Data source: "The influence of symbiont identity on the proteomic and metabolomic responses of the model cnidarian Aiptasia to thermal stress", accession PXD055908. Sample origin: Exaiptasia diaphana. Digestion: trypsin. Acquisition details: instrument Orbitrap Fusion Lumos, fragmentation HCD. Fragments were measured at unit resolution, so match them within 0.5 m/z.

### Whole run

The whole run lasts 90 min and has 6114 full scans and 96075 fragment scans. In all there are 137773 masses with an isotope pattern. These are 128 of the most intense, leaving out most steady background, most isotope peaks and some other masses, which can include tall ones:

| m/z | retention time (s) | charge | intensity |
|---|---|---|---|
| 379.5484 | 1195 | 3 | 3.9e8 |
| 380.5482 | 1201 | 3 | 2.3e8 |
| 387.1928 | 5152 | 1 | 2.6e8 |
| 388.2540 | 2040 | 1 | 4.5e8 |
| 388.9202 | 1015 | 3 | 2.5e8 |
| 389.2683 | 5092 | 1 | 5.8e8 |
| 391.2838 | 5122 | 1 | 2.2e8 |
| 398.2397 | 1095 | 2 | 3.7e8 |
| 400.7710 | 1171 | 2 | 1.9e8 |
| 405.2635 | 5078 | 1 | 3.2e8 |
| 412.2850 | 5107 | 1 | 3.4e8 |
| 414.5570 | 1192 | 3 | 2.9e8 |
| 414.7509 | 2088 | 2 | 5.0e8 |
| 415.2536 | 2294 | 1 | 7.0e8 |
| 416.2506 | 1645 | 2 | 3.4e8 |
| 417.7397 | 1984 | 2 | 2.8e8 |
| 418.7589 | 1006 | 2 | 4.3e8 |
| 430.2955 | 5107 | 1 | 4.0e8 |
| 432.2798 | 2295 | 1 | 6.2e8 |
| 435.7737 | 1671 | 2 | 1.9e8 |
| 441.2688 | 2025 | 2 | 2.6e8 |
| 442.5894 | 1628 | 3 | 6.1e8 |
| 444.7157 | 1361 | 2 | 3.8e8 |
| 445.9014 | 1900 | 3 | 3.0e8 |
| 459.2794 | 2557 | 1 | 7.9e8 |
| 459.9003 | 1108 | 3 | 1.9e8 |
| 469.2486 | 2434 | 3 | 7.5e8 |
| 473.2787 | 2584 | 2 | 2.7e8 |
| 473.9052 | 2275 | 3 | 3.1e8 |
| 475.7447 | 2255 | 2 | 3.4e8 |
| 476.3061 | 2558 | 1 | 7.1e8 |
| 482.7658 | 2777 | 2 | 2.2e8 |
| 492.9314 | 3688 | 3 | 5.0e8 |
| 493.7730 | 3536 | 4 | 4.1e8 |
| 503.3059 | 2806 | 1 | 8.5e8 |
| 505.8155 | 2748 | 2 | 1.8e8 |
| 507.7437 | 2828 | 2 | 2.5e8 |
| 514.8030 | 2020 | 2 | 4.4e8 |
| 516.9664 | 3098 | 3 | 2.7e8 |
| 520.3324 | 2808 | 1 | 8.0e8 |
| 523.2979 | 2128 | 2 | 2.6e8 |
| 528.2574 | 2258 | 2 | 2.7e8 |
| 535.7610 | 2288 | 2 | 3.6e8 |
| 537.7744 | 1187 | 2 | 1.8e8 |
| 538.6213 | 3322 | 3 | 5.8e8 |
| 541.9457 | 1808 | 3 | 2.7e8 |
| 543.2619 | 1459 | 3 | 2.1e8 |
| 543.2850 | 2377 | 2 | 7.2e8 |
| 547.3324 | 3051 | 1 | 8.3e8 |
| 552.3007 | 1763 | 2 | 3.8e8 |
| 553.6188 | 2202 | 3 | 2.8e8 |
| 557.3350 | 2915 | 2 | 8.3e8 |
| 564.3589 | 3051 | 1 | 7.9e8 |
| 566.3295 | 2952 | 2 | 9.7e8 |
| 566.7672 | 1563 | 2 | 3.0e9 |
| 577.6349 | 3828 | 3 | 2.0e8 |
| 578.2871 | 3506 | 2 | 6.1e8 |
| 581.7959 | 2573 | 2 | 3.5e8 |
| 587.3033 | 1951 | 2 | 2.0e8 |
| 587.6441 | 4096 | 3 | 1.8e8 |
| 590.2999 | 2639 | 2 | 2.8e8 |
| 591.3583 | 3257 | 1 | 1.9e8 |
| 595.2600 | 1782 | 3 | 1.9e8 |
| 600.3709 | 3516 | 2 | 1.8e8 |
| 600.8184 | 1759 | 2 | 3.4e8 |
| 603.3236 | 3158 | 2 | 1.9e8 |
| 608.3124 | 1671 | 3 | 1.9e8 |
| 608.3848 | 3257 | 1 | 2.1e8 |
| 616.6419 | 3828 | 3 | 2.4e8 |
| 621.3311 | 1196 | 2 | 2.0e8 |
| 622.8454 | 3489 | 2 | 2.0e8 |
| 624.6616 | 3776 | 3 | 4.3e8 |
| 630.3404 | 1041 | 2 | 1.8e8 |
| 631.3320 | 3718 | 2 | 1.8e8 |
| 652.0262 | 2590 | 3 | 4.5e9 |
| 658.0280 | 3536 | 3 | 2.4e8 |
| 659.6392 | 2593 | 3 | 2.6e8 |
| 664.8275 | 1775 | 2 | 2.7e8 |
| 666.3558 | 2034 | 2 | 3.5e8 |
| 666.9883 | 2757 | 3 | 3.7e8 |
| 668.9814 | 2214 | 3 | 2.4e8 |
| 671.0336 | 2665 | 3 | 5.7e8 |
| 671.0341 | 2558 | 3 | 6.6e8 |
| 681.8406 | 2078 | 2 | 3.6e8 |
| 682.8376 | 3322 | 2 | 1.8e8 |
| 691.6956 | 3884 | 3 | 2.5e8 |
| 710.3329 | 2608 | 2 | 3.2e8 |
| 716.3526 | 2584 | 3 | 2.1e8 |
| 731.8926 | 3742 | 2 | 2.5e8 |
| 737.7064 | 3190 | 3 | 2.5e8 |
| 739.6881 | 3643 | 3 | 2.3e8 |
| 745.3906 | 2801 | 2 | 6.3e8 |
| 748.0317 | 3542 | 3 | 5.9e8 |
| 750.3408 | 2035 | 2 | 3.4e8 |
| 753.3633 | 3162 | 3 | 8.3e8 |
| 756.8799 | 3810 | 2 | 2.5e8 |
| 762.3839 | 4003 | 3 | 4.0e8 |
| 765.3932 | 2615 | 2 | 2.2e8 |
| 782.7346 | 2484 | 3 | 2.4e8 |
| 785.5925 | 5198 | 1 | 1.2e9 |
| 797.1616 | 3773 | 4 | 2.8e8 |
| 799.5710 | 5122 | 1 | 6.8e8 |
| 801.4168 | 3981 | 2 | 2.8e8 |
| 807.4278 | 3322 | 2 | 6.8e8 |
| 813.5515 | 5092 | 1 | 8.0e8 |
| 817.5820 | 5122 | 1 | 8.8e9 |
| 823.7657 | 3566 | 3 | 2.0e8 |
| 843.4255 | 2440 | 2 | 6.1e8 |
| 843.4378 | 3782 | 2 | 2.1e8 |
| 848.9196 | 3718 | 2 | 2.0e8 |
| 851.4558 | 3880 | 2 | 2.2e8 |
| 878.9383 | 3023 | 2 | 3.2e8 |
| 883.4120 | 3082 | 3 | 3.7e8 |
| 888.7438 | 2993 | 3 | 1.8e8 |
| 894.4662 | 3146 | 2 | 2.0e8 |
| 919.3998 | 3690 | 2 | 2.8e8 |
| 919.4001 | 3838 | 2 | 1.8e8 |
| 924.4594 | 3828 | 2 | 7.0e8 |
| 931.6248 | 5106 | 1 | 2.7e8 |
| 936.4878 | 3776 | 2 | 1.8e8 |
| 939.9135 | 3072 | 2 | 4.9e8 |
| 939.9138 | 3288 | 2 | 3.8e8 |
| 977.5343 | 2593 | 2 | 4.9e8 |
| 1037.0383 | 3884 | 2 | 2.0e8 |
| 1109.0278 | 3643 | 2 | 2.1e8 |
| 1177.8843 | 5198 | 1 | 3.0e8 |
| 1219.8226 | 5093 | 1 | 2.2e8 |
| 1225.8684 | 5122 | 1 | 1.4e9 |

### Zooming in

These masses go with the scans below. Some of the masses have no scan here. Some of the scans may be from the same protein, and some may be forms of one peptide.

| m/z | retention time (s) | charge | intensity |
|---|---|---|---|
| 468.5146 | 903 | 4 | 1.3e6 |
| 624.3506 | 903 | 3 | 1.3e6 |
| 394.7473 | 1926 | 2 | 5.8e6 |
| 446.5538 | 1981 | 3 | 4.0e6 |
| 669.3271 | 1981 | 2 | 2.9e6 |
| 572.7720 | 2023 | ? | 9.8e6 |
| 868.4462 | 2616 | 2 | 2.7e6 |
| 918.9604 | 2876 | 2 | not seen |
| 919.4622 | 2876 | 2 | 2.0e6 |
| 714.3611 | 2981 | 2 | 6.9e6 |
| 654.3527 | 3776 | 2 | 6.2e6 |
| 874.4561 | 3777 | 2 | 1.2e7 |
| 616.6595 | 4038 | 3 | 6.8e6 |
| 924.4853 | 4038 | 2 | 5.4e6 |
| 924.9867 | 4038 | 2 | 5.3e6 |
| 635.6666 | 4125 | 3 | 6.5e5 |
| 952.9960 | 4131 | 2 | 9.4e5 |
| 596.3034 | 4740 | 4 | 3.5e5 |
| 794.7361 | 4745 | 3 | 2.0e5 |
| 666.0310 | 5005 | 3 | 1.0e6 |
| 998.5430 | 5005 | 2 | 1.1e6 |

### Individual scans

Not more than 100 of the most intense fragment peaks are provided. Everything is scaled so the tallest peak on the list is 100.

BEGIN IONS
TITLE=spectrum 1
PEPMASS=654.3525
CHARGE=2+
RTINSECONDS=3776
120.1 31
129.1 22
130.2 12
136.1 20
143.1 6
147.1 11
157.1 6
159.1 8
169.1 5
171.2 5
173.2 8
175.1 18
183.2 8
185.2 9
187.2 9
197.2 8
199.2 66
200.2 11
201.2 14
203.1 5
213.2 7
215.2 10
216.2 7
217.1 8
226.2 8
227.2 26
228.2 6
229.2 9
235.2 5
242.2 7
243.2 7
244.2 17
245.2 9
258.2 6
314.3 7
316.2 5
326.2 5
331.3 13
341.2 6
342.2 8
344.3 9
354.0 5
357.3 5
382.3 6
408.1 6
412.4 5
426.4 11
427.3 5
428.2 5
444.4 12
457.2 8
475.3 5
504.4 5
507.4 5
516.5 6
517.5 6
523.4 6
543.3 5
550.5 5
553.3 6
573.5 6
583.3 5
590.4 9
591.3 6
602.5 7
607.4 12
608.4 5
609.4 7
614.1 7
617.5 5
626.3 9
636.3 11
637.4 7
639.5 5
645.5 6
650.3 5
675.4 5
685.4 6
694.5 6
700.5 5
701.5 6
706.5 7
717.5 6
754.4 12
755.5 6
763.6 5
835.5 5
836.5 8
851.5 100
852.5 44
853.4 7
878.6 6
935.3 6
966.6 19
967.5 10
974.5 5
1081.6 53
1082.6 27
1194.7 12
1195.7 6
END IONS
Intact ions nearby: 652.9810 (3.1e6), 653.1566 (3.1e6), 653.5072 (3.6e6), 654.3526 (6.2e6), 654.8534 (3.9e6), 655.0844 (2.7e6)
Top hit: LLDDPFYIGVR
Reliability: 0.99
Fragment assignments: y1 175.1 | y3 331.3 | y4 444.4 | y5 607.4 | y6 754.4 | y7 851.5 | y8 966.6 | y9 1081.6 | y10 1194.7 | b2 227.2 | b3 342.2 | b4 457.2 | b6 701.5 | y5-NH3 590.4 | a2 199.2 | y7(2+) or y4-H2O 426.4 | immonium F 120.1 | immonium Y 136.1 | y5 isotope 608.4 | y6 isotope 755.5 | y7 isotope 852.5 | y8 isotope 967.5 | y9 isotope 1082.6 | y10 isotope 1195.7

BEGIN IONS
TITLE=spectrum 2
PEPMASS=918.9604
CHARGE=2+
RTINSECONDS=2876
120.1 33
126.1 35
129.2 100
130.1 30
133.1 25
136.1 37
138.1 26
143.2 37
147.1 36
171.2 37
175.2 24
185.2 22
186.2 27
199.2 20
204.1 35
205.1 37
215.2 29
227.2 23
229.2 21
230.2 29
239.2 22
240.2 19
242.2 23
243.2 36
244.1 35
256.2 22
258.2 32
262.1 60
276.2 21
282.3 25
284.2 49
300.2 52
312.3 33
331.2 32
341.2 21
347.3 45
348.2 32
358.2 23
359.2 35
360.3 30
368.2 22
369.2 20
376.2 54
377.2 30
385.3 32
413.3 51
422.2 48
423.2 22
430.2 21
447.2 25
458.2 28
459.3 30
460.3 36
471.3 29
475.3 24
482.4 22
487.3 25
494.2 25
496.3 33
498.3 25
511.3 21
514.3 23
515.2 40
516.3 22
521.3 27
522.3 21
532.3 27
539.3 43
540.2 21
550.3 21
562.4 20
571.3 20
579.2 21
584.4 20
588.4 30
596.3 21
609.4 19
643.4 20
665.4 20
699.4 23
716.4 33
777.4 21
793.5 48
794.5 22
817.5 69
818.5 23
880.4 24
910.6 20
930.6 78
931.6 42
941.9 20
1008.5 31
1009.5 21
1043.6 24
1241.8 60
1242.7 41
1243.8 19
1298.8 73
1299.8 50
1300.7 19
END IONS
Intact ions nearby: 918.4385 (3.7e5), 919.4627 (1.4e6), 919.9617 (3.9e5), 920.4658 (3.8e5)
Top hit: M[Oxidation]GGNYGPTILTQQIAEK
Reliability: 0.99
Fragment assignments: y1 147.1 | y2 276.2 | y3 347.3 | y4 460.3 | y5 588.4 | y6 716.4 | y7 817.5 | y8 930.6 | y9 1043.6 | y11 1241.8 | y12 1298.8 | b2 205.1 | b3 262.1 | b4 376.2 | b5 539.3 | b6 596.3 | y1-H2O 129.2 | y5-NH3 571.3 | y6-NH3 699.4 | b4-H2O 358.2 | b4-NH3 359.2 | b5-H2O 521.3 | b6-NH3 579.2 | b8-NH3 777.4 | a1 120.1 | a5 511.3 | immonium Y 136.1 | y7 isotope 818.5 | y8 isotope 931.6 | y11 isotope 1242.7 | y12 isotope 1299.8

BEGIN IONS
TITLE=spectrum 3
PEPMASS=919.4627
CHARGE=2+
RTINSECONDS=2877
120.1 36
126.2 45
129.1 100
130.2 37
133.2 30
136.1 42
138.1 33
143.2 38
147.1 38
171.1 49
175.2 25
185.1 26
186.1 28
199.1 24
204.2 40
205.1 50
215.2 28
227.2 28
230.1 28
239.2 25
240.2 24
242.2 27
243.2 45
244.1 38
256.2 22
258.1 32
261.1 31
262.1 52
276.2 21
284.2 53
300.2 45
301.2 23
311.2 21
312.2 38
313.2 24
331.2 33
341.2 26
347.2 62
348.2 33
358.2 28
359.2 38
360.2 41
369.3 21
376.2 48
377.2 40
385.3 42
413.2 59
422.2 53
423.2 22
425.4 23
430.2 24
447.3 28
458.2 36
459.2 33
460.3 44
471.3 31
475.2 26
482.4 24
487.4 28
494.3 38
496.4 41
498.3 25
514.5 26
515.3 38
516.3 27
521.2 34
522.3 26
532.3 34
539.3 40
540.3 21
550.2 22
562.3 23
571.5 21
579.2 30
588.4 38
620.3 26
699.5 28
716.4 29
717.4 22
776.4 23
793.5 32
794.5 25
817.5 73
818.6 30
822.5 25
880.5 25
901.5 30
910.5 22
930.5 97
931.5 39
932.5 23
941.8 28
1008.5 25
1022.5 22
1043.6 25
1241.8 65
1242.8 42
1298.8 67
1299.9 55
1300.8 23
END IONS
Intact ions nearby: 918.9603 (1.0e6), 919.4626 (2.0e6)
Top hit: M[Oxidation]GGNYGPTILTQQIAEK at M+1
Reliability: 0.99
Fragment assignments: y1 147.1 | y2 276.2 | y3 347.2 | y4 460.3 | y5 588.4 | y6 716.4 | y7 817.5 | y8 930.5 | y9 1043.6 | y11 1241.8 | y12 1298.8 | b2 205.1 | b3 262.1 | b4 376.2 | b5 539.3 | y1-H2O 129.1 | y6-NH3 699.5 | b4-H2O 358.2 | b4-NH3 359.2 | b5-H2O 521.2 | b6-NH3 579.2 | b8-H2O 776.4 | a1 120.1 | immonium Y 136.1 | y7 isotope 818.6 | y8 isotope 931.5 | y11 isotope 1242.8 | y12 isotope 1299.9

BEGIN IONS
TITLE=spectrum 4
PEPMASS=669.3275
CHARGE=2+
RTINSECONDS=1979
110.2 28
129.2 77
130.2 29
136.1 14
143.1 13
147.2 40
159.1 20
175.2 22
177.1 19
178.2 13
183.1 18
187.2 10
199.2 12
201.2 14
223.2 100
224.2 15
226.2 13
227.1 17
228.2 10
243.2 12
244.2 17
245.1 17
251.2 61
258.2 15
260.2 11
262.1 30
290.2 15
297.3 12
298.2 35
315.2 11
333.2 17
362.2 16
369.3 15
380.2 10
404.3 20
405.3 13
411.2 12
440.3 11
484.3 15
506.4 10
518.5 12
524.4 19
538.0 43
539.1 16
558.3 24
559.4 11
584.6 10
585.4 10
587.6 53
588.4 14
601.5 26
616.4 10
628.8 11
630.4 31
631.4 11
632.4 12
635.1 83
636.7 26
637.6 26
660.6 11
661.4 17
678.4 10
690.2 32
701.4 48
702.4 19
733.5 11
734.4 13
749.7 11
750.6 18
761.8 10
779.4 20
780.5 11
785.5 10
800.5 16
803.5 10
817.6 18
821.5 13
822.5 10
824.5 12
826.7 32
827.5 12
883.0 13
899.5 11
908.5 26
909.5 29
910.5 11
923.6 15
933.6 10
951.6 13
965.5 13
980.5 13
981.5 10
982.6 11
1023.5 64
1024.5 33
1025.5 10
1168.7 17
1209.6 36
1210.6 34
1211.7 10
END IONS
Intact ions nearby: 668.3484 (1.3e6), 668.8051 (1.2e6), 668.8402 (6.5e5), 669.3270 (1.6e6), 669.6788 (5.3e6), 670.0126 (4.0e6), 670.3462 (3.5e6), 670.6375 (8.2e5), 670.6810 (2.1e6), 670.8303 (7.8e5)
Top hit: KWDEFQVTER
Reliability: 0.90
Fragment assignments: y1 175.2 | y5 632.4 | y6 779.4 | y7 908.5 | y8 1023.5 | y9 1209.6 | b2 315.2 | b7 933.6 | b2-H2O 297.3 | b2-NH3 298.2 | parent-H2O(2+) 660.6 | immonium W 159.1 | y6 isotope 780.5 | y8 isotope 1024.5 | y9 isotope 1210.6

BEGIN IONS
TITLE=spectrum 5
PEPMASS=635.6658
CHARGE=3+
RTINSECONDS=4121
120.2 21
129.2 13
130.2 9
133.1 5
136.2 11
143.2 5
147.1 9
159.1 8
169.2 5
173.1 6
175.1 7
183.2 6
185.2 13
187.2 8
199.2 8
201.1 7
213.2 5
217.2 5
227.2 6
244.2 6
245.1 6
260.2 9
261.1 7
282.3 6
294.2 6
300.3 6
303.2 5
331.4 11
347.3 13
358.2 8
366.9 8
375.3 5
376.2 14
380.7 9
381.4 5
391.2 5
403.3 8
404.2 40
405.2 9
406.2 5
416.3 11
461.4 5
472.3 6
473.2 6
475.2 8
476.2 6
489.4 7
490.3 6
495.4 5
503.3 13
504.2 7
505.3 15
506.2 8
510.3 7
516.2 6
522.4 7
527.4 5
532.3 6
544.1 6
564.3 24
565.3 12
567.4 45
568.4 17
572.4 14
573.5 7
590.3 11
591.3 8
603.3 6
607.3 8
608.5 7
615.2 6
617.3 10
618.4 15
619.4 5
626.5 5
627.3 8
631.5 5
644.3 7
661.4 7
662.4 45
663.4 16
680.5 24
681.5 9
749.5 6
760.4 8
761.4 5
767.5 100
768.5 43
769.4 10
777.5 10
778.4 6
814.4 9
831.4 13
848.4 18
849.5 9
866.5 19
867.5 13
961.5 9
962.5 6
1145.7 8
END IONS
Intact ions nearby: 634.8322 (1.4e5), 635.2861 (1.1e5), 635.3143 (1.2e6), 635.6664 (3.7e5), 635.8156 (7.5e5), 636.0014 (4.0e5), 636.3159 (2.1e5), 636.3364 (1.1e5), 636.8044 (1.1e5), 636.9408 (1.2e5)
Top hit: [Carbamidomethyl]-TGSFNPVALLADPQYVR
Reliability: 0.70
Not ruled out: other (0.30)
Fragment assignments: y1 175.1 | y4 565.3 | y5 662.4 | y6 777.5 | y7 848.4 | y8 961.5 | y10 1145.7 | b1 159.1 | b3 303.2 | b6 661.4 | b8 831.4 | b8(2+) 416.3 | b8-NH3 814.4 | b5 or y10-H2O(2+) 564.3 | immonium F 120.2 | immonium Y 136.2 | y5 isotope 663.4 | y6 isotope 778.4 | y7 isotope 849.5 | y8 isotope 962.5

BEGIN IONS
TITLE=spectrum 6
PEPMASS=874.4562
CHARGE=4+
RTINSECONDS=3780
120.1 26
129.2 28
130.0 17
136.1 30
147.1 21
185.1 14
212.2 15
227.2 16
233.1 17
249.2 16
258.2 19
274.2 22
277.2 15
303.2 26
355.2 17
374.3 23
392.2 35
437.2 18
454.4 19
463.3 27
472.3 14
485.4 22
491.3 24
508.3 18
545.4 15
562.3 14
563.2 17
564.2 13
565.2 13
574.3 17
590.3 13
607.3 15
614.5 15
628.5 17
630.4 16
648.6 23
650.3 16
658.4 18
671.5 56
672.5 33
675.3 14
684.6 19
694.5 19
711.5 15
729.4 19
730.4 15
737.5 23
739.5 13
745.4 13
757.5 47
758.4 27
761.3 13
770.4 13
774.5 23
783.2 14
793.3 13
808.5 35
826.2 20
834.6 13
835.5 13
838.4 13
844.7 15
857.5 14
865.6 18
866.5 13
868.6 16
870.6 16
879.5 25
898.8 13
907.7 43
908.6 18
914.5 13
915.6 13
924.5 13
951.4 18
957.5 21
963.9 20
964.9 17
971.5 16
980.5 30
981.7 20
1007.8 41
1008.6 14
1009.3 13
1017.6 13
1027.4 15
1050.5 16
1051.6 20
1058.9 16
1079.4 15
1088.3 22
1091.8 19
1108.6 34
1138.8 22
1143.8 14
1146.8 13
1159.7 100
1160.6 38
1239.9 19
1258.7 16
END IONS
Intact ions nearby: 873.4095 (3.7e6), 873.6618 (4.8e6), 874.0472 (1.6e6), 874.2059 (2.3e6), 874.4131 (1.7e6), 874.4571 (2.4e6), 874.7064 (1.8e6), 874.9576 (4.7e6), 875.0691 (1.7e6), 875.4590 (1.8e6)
Top hit: VDKEWVPYSDTC[Carbamidomethyl]SLYIRPTLIGTQPSLGVAK at M+1
Reliability: 0.99
Fragment assignments: y1 147.1 | y4 374.3 | y6 574.3 | y7 671.5 | y10 957.5 | y16(2+) 826.2 | y17(2+) 907.7 | y19(2+) 1007.8 | b4 472.3 | b5 658.4 | b6 757.5 | b8 1017.6 | y1-H2O 129.2 | immonium Y 136.1 | b6 isotope 758.4

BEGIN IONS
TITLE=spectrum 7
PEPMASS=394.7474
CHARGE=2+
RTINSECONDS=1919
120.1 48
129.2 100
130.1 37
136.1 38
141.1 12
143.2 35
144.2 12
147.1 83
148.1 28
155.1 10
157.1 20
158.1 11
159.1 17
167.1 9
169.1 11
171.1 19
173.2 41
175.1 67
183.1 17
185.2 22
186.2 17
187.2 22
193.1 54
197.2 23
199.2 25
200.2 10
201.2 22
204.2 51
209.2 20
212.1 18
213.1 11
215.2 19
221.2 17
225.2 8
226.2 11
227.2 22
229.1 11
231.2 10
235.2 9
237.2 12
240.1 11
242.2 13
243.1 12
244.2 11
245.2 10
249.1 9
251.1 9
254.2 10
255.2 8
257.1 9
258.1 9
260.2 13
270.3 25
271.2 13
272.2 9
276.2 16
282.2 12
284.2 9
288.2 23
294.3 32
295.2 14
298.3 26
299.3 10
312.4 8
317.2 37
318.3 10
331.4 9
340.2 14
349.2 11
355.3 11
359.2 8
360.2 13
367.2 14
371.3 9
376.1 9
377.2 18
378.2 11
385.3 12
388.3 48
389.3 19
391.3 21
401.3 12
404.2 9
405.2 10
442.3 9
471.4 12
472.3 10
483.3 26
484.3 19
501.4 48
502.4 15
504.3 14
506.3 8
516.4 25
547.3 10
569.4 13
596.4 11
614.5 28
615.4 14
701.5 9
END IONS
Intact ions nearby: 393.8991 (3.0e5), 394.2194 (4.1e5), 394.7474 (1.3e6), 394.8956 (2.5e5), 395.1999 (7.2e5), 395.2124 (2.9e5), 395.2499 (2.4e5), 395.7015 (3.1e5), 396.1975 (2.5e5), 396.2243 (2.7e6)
Top hit: SSLLALGK
Reliability: 0.99
Fragment assignments: y2 204.2 | y3 317.2 | y4 388.3 | y5 501.4 | y6 614.5 | y7 701.5 | b2 175.1 | b3 288.2 | b4 401.3 | y1-H2O 129.2 | y2-NH3 187.2 | b2-H2O 157.1 | a3 260.2 | y1 or a2 147.1 | y5 isotope 502.4 | y6 isotope 615.4

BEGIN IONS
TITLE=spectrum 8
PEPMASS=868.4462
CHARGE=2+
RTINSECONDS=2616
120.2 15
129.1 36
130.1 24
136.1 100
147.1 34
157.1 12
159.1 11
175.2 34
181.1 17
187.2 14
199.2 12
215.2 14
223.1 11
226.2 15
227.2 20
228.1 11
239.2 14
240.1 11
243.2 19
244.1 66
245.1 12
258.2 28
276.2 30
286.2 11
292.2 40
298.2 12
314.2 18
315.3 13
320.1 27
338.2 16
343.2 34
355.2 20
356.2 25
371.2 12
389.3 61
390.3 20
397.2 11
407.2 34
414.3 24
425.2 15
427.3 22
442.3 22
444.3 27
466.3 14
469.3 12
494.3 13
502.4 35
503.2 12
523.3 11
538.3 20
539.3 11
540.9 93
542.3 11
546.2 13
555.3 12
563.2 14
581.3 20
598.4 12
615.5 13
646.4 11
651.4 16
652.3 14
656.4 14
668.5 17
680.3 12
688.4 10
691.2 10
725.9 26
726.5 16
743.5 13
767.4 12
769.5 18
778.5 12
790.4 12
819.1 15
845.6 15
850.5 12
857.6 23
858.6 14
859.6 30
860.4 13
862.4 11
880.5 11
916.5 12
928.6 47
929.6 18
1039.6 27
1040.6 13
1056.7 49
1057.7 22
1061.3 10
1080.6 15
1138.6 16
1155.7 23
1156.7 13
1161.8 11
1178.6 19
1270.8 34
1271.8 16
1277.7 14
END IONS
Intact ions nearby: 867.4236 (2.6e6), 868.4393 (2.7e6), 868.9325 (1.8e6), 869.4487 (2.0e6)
Top hit: SSYQDVQANQLIIEK
Reliability: 0.99
Fragment assignments: y2 276.2 | y3 389.3 | y4 502.4 | y5 615.5 | y6 743.5 | y7 857.6 | y8 928.6 | y9 1056.7 | y10 1155.7 | y11 1270.8 | b2 175.2 | b3 338.2 | b4 466.3 | b5 581.3 | b6 680.3 | y1-H2O 129.1 | y2-H2O 258.2 | y6-NH3 726.5 | y9-NH3 1039.6 | b2-H2O 157.1 | b3-H2O 320.1 | b5-H2O 563.2 | b7-H2O 790.4 | a2 or y1 147.1 | parent-H2O(2+) 859.6 | immonium Y 136.1 | y3 isotope 390.3 | y4 isotope 503.2 | y7 isotope 858.6 | y8 isotope 929.6 | y9-NH3 isotope 1040.6 | y9 isotope 1057.7 | y10 isotope 1156.7 | y11 isotope 1271.8

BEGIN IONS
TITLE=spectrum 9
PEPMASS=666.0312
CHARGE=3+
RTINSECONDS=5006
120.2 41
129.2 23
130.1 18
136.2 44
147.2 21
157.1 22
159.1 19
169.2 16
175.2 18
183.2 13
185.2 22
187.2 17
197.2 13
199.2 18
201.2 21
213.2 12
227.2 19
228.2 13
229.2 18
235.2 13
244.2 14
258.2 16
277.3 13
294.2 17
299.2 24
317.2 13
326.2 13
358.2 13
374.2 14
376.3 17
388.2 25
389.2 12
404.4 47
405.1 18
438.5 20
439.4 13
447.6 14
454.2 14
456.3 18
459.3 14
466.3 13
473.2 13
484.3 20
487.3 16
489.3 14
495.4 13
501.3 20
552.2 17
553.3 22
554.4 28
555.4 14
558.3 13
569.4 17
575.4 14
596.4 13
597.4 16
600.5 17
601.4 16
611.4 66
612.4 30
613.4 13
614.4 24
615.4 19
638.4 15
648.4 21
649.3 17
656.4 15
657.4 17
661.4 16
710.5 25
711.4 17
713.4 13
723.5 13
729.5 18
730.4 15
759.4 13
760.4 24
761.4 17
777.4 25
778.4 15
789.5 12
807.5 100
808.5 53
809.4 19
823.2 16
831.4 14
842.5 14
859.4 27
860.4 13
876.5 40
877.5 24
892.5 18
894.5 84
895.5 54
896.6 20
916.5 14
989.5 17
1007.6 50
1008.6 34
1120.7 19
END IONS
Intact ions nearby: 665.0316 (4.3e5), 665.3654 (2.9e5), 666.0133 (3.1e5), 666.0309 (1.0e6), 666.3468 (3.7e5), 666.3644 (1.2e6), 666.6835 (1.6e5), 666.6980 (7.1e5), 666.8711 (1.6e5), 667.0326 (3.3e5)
Top hit: SDNALLYVILSPVGPYFK
Reliability: 0.99
Fragment assignments: y1 147.2 | y2 294.2 | y4 554.4 | y5 611.4 | y6 710.5 | y7 807.5 | y7(2+) 404.4 | y8 894.5 | y9 1007.6 | y10 1120.7 | b3 317.2 | b4 388.2 | b5 501.3 | b6 614.4 | b7 777.4 | b8 876.5 | b9 989.5 | y1-H2O 129.2 | y7-H2O 789.5 | b3-H2O 299.2 | b6-H2O 596.4 | b7-H2O 759.4 | b7-NH3 760.4 | b9(2+) or y9-H2O(2+) 495.4 | immonium F 120.2 | immonium Y 136.2 | y5 isotope 612.4 | b7 isotope 778.4 | y7 isotope 808.5 | y8 isotope 895.5 | y9 isotope 1008.6

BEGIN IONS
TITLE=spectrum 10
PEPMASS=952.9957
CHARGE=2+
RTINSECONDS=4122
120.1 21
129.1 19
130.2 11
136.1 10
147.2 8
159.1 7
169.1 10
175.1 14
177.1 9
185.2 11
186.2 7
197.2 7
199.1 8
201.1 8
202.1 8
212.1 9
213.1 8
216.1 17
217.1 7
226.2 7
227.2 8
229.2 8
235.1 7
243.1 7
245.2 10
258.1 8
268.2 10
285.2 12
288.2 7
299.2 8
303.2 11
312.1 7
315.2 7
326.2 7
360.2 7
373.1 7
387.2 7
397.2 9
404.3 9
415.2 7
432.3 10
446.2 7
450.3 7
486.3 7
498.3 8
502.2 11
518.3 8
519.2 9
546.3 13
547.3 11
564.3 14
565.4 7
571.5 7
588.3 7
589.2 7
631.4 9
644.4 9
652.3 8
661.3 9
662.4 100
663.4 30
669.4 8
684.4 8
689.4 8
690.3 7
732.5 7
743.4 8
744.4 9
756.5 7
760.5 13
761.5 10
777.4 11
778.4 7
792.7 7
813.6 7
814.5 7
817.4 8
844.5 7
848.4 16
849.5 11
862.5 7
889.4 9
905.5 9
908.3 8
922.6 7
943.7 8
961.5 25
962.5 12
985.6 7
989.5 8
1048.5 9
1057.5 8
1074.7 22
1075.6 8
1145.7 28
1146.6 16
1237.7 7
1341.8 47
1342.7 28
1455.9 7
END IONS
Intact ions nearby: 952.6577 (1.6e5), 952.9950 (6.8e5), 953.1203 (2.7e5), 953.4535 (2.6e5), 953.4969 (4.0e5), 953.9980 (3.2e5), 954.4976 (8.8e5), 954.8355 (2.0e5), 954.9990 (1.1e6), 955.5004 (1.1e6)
Top hit: [Carbamidomethyl]-TGSFNPVALLADPQYVR
Reliability: 0.85
Not ruled out: other (0.15)
Fragment assignments: y1 175.1 | y5 662.4 | y6 777.4 | y7 848.4 | y8 961.5 | y9 1074.7 | y10 1145.7 | y12 1341.8 | y13 1455.9 | b1 159.1 | b2 216.1 | b3 303.2 | b4 450.3 | b5 564.3 | b6 661.3 | b7 760.5 | b3-H2O 285.2 | b4-H2O 432.3 | b5-H2O 546.3 | b7-NH3 743.4 | b8-NH3 814.5 | a7 732.5 | y5-H2O or b6-NH3 644.4 | immonium F 120.1 | immonium Y 136.1 | y5 isotope 663.4 | y6 isotope 778.4 | y7 isotope 849.5 | y8 isotope 962.5 | y9 isotope 1075.6 | y10 isotope 1146.6 | y12 isotope 1342.7

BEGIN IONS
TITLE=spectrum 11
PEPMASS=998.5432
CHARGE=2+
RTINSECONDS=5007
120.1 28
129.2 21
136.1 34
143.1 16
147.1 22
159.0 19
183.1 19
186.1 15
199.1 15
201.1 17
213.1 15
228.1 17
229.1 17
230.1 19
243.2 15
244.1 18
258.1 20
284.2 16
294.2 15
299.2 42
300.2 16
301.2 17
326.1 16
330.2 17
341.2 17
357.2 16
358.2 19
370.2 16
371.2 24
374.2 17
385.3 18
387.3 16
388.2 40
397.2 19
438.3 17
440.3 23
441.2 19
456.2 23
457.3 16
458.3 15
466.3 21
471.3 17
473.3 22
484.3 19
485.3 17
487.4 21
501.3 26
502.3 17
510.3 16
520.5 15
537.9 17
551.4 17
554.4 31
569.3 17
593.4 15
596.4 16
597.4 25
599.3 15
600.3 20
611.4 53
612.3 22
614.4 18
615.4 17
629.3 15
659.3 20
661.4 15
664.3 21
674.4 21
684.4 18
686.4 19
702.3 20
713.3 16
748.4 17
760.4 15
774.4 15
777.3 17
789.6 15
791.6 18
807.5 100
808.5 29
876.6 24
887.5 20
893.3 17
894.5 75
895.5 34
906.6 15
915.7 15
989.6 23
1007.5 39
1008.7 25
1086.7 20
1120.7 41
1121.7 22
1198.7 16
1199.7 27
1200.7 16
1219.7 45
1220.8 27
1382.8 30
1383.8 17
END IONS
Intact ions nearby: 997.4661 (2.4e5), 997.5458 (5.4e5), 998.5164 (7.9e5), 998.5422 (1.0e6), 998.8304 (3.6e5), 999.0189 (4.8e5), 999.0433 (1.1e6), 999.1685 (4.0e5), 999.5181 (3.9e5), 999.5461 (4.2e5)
Same neutral mass as scan 9, at another charge and at about the same time. Shared peaks include scan 9's y1, y2, y4, y5, y7, y8, y9 and y10.
Top hit: SDNALLYVILSPVGPYFK
Reliability: 0.99
Fragment assignments: y1 147.1 | y2 294.2 | y3 457.3 | y4 554.4 | y5 611.4 | y7 807.5 | y8 894.5 | y9 1007.5 | y10 1120.7 | y11 1219.7 | y12 1382.8 | y13(2+) 748.4 | b4 388.2 | b5 501.3 | b6 614.4 | b7 777.3 | y1-H2O 129.2 | y3-NH3 440.3 | y5-H2O 593.4 | b3-H2O 299.2 | b4-H2O 370.2 | b4-NH3 371.2 | b5-NH3 484.3 | b6-H2O 596.4 | b6-NH3 597.4 | b7-NH3 760.4 | a5 473.3 | b8 or y8-H2O 876.6 | immonium F 120.1 | immonium Y 136.1 | y5 isotope 612.3 | y7 isotope 808.5 | y8 isotope 895.5 | y9 isotope 1008.7 | y10 isotope 1121.7 | y11 isotope 1220.8 | y12 isotope 1383.8

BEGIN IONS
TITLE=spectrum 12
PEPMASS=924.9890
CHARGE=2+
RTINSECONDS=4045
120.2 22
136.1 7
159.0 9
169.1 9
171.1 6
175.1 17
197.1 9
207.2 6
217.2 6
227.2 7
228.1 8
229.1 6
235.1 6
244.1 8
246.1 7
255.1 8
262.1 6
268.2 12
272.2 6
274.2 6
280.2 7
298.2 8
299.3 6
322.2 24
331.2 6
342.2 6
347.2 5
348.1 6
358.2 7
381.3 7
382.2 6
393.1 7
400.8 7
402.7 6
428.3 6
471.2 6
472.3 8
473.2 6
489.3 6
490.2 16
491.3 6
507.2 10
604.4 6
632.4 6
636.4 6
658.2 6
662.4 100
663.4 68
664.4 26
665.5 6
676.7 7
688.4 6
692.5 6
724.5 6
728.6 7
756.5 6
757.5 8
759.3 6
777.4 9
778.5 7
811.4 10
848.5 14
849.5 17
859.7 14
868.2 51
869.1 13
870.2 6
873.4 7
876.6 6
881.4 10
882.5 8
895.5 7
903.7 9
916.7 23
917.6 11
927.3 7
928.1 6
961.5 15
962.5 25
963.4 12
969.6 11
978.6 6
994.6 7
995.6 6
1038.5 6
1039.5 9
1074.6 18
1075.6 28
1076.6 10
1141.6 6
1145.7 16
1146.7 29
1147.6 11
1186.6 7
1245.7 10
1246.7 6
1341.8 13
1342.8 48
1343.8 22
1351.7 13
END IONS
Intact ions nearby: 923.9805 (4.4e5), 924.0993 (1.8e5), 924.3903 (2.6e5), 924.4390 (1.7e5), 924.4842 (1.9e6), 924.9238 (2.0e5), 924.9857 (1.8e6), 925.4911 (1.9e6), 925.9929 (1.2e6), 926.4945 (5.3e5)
Top hit: TGSFNPVALLADPQYVR at M+1
Reliability: 0.99
Fragment assignments: y1 175.1 | y2 274.2 | y5 662.4 | y6 777.4 | y7 848.5 | y8 961.5 | y9 1074.6 | y10 1145.7 | y12 1341.8 | y13(2+) 728.6 | b2 159.0 | b3 246.1 | b4 393.1 | b5 507.2 | b6 604.4 | b12 1186.6 | y6-H2O 759.3 | b3-H2O 228.1 | b5-H2O 489.3 | b5-NH3 490.2 | b8-NH3 757.5 | immonium F 120.2 | immonium Y 136.1 | b5-NH3 isotope 491.3

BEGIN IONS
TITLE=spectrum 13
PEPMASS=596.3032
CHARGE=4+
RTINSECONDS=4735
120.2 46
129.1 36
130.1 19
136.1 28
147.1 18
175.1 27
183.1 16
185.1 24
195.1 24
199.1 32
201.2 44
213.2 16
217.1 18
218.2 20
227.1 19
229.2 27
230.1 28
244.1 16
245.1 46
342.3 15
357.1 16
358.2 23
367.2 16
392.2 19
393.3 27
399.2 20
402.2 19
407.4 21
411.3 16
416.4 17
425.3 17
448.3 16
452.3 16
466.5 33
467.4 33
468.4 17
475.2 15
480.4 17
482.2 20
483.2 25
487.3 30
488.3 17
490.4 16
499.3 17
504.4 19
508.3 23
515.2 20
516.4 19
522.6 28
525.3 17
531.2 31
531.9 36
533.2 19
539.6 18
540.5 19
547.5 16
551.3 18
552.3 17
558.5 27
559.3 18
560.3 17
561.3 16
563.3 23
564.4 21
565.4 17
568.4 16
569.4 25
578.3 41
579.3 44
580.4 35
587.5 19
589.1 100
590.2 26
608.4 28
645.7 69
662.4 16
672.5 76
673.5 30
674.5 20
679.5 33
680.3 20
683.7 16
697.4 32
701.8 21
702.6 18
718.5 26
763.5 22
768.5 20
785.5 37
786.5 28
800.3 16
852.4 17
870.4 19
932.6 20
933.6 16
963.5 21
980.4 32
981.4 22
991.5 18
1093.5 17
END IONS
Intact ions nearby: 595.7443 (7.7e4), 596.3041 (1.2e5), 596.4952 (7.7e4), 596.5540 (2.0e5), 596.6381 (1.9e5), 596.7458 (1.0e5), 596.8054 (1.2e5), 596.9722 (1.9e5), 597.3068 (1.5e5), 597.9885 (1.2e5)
Top hit: DNSEKYDQLIDEFINAALKR
Reliability: 0.99
Fragment assignments: y1 175.1 | y3 416.4 | y4 487.3 | y5 558.5 | y6 672.5 | y7 785.5 | y8 932.6 | y10(2+) 589.1 | y11(2+) 645.7 | b2 230.1 | b7 852.4 | b8 980.4 | b9 1093.5 | b9(2+) 547.5 | y7-NH3 768.5 | immonium F 120.2 | immonium Y 136.1 | y6 isotope 673.5 | b8 isotope 981.4

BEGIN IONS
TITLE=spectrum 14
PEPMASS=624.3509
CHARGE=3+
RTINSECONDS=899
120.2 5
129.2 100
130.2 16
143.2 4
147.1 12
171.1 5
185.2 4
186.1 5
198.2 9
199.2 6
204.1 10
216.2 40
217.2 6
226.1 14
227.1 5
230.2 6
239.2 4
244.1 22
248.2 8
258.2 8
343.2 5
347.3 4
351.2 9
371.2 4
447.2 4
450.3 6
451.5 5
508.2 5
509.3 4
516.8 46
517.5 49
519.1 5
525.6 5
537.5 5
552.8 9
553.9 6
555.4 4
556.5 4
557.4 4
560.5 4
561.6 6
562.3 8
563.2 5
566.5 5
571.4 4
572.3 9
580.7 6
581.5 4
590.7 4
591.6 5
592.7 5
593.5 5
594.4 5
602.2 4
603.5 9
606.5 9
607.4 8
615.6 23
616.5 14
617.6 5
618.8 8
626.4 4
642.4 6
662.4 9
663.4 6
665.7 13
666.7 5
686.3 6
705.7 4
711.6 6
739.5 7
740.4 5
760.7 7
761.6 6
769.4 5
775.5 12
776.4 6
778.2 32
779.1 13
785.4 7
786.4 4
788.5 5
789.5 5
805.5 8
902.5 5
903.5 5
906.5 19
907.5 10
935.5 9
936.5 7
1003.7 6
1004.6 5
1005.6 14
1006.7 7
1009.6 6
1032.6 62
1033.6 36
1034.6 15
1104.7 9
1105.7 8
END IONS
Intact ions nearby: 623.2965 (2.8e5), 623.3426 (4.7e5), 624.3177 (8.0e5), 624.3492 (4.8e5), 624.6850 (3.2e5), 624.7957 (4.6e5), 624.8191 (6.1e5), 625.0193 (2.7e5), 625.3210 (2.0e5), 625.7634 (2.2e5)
Top hit: TSKPKPKPDNNTLVFGK
Reliability: 0.99
Fragment assignments: y1 147.1 | y2 204.1 | y3 351.2 | y4 450.3 | y10 1104.7 | y10(2+) 552.8 | y12(2+) 665.7 | y1-H2O 129.2 | y14(2+) or y7 778.2 | immonium F 120.2

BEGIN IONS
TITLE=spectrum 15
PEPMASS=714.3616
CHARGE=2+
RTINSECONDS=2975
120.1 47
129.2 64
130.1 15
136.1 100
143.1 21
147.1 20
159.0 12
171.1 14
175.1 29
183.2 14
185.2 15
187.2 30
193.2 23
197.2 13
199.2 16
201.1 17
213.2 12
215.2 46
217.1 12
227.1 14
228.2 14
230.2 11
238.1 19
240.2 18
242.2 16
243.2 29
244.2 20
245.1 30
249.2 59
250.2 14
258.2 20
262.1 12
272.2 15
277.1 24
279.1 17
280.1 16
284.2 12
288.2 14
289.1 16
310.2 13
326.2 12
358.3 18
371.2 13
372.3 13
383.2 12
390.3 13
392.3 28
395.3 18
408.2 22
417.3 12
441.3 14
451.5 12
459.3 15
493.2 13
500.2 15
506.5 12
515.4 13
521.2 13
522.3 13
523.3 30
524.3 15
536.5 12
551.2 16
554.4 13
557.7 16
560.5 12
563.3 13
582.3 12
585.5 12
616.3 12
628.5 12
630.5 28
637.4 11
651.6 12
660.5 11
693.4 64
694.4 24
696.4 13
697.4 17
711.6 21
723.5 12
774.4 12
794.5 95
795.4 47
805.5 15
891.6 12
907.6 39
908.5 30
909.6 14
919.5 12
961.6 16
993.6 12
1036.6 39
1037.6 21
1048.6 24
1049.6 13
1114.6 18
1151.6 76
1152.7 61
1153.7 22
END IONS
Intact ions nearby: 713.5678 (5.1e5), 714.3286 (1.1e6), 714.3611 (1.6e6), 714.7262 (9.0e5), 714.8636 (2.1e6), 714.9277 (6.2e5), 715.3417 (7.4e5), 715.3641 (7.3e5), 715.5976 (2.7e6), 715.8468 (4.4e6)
Top hit: LYDELTGIQYGR
Reliability: 0.99
Fragment assignments: y1 175.1 | y3 395.3 | y4 523.3 | y6 693.4 | y7 794.5 | y8 907.6 | y9 1036.6 | y10 1151.6 | b2 277.1 | b3 392.3 | b4 521.2 | b5-H2O 616.3 | b7-H2O 774.4 | a2 249.2 | a4 493.2 | immonium Y 136.1 | y6 isotope 694.4 | y7 isotope 795.4 | y9 isotope 1037.6 | y10 isotope 1152.7

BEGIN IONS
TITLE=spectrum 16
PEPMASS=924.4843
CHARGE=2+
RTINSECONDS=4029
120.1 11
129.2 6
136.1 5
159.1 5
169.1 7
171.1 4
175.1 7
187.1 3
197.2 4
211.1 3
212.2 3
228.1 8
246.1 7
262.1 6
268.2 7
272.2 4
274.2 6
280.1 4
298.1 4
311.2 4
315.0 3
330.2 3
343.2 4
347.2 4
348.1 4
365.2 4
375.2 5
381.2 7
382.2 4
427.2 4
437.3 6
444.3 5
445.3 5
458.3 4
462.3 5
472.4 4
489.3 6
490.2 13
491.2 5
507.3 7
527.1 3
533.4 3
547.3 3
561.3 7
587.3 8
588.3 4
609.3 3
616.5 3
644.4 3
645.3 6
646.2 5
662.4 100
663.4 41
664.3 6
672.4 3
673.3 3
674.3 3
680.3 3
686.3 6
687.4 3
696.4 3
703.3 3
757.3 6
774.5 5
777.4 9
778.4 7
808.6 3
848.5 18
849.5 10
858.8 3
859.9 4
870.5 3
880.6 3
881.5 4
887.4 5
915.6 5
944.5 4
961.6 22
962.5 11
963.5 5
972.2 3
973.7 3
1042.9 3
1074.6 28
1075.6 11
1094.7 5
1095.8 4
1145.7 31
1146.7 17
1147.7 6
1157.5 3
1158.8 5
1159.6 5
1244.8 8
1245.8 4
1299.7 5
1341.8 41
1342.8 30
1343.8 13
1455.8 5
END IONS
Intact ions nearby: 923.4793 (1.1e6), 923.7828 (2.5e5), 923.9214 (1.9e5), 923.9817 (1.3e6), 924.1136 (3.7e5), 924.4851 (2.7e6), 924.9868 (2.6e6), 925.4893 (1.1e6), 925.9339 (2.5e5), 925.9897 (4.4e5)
Compared with scan 10, this peptide measures about 57.02 Da lighter. Recurring here: that scan's y5, y6, y7, y8, y9, y10, y12 and y13. Moved by the same mass: that scan's b2 to 159.1, b3 to 246.1, b5 to 507.3, b7 to 703.3.
Top hit: TGSFNPVALLADPQYVR
Reliability: 0.99
Fragment assignments: y1 175.1 | y2 274.2 | y3 437.3 | y5 662.4 | y6 777.4 | y7 848.5 | y8 961.6 | y9 1074.6 | y10 1145.7 | y11 1244.8 | y12 1341.8 | y13 1455.8 | b2 159.1 | b3 246.1 | b5 507.3 | b7 703.3 | b8 774.5 | b9 887.4 | y4-H2O 547.3 | y5-H2O 644.4 | y5-NH3 645.3 | b3-H2O 228.1 | b4-H2O 375.2 | b5-H2O 489.3 | b5-NH3 490.2 | b6-NH3 587.3 | b7-NH3 686.3 | b8-NH3 757.3 | b9-NH3 870.5 | a4 365.2 | immonium F 120.1 | immonium Y 136.1 | b5-NH3 isotope 491.2 | b6-NH3 isotope 588.3 | y5 isotope 663.4 | b7-NH3 isotope 687.4 | y7 isotope 849.5 | y8 isotope 962.5 | y9 isotope 1075.6 | y10 isotope 1146.7 | y11 isotope 1245.8 | y12 isotope 1342.8

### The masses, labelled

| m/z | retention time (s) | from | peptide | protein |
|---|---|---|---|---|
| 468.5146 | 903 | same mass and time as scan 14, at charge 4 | TSKPKPKPDNNTLVFGK | Branched-chain-amino-acid aminotransferase (A0A913Y091) |
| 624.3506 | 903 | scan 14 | TSKPKPKPDNNTLVFGK | Branched-chain-amino-acid aminotransferase (A0A913Y091) |
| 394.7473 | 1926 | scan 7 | SSLLALGK | Branched-chain-amino-acid aminotransferase (A0A913Y091) |
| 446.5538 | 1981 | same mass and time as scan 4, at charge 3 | KWDEFQVTER | Branched-chain-amino-acid aminotransferase (A0A913Y091) |
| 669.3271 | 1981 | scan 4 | KWDEFQVTER | Branched-chain-amino-acid aminotransferase (A0A913Y091) |
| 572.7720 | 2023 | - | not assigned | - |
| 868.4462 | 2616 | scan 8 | SSYQDVQANQLIIEK | Branched-chain-amino-acid aminotransferase (A0A913Y091) |
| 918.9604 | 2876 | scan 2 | M[Oxidation]GGNYGPTILTQQIAEK | Branched-chain-amino-acid aminotransferase (A0A913Y091) |
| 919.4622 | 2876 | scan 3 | M[Oxidation]GGNYGPTILTQQIAEK at M+1 | Branched-chain-amino-acid aminotransferase (A0A913Y091) |
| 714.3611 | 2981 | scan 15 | LYDELTGIQYGR | Branched-chain-amino-acid aminotransferase (A0A913Y091) |
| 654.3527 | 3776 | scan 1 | LLDDPFYIGVR | Malic enzyme (A0A913WQE1) |
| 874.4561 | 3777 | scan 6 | VDKEWVPYSDTC[Carbamidomethyl]SLYIRPTLIGTQPSLGVAK at M+1 | Branched-chain-amino-acid aminotransferase (A0A913Y091) |
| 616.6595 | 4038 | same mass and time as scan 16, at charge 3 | TGSFNPVALLADPQYVR | Branched-chain-amino-acid aminotransferase (A0A913Y091) |
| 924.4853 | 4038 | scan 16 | TGSFNPVALLADPQYVR | Branched-chain-amino-acid aminotransferase (A0A913Y091) |
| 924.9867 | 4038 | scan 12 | TGSFNPVALLADPQYVR at M+1 | Branched-chain-amino-acid aminotransferase (A0A913Y091) |
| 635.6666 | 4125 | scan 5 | [Carbamidomethyl]-TGSFNPVALLADPQYVR (uncertain) | Branched-chain-amino-acid aminotransferase (A0A913Y091), if the peptide is right |
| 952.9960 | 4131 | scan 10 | [Carbamidomethyl]-TGSFNPVALLADPQYVR | Branched-chain-amino-acid aminotransferase (A0A913Y091) |
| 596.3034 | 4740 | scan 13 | DNSEKYDQLIDEFINAALKR | Malic enzyme (A0A913WQE1) |
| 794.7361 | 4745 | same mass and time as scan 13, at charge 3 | DNSEKYDQLIDEFINAALKR | Malic enzyme (A0A913WQE1) |
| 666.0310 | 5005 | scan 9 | SDNALLYVILSPVGPYFK | Branched-chain-amino-acid aminotransferase (A0A913Y091) |
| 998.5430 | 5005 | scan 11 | SDNALLYVILSPVGPYFK | Branched-chain-amino-acid aminotransferase (A0A913Y091) |

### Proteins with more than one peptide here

- Scans 1 and 13: 2 peptides of Malic enzyme (A0A913WQE1). These scans cover residues 259-269 and 273-292 of its 622 residues.
- Scans 2, 3, 4, 6, 7, 8, 9, 10, 11, 12, 14, 15 and 16: 9 peptides of Branched-chain-amino-acid aminotransferase (A0A913Y091). These scans cover residues 39-70, 166-231, 242-258, 311-328 and 383-394 of its 406 residues. Scan 5 may belong here too.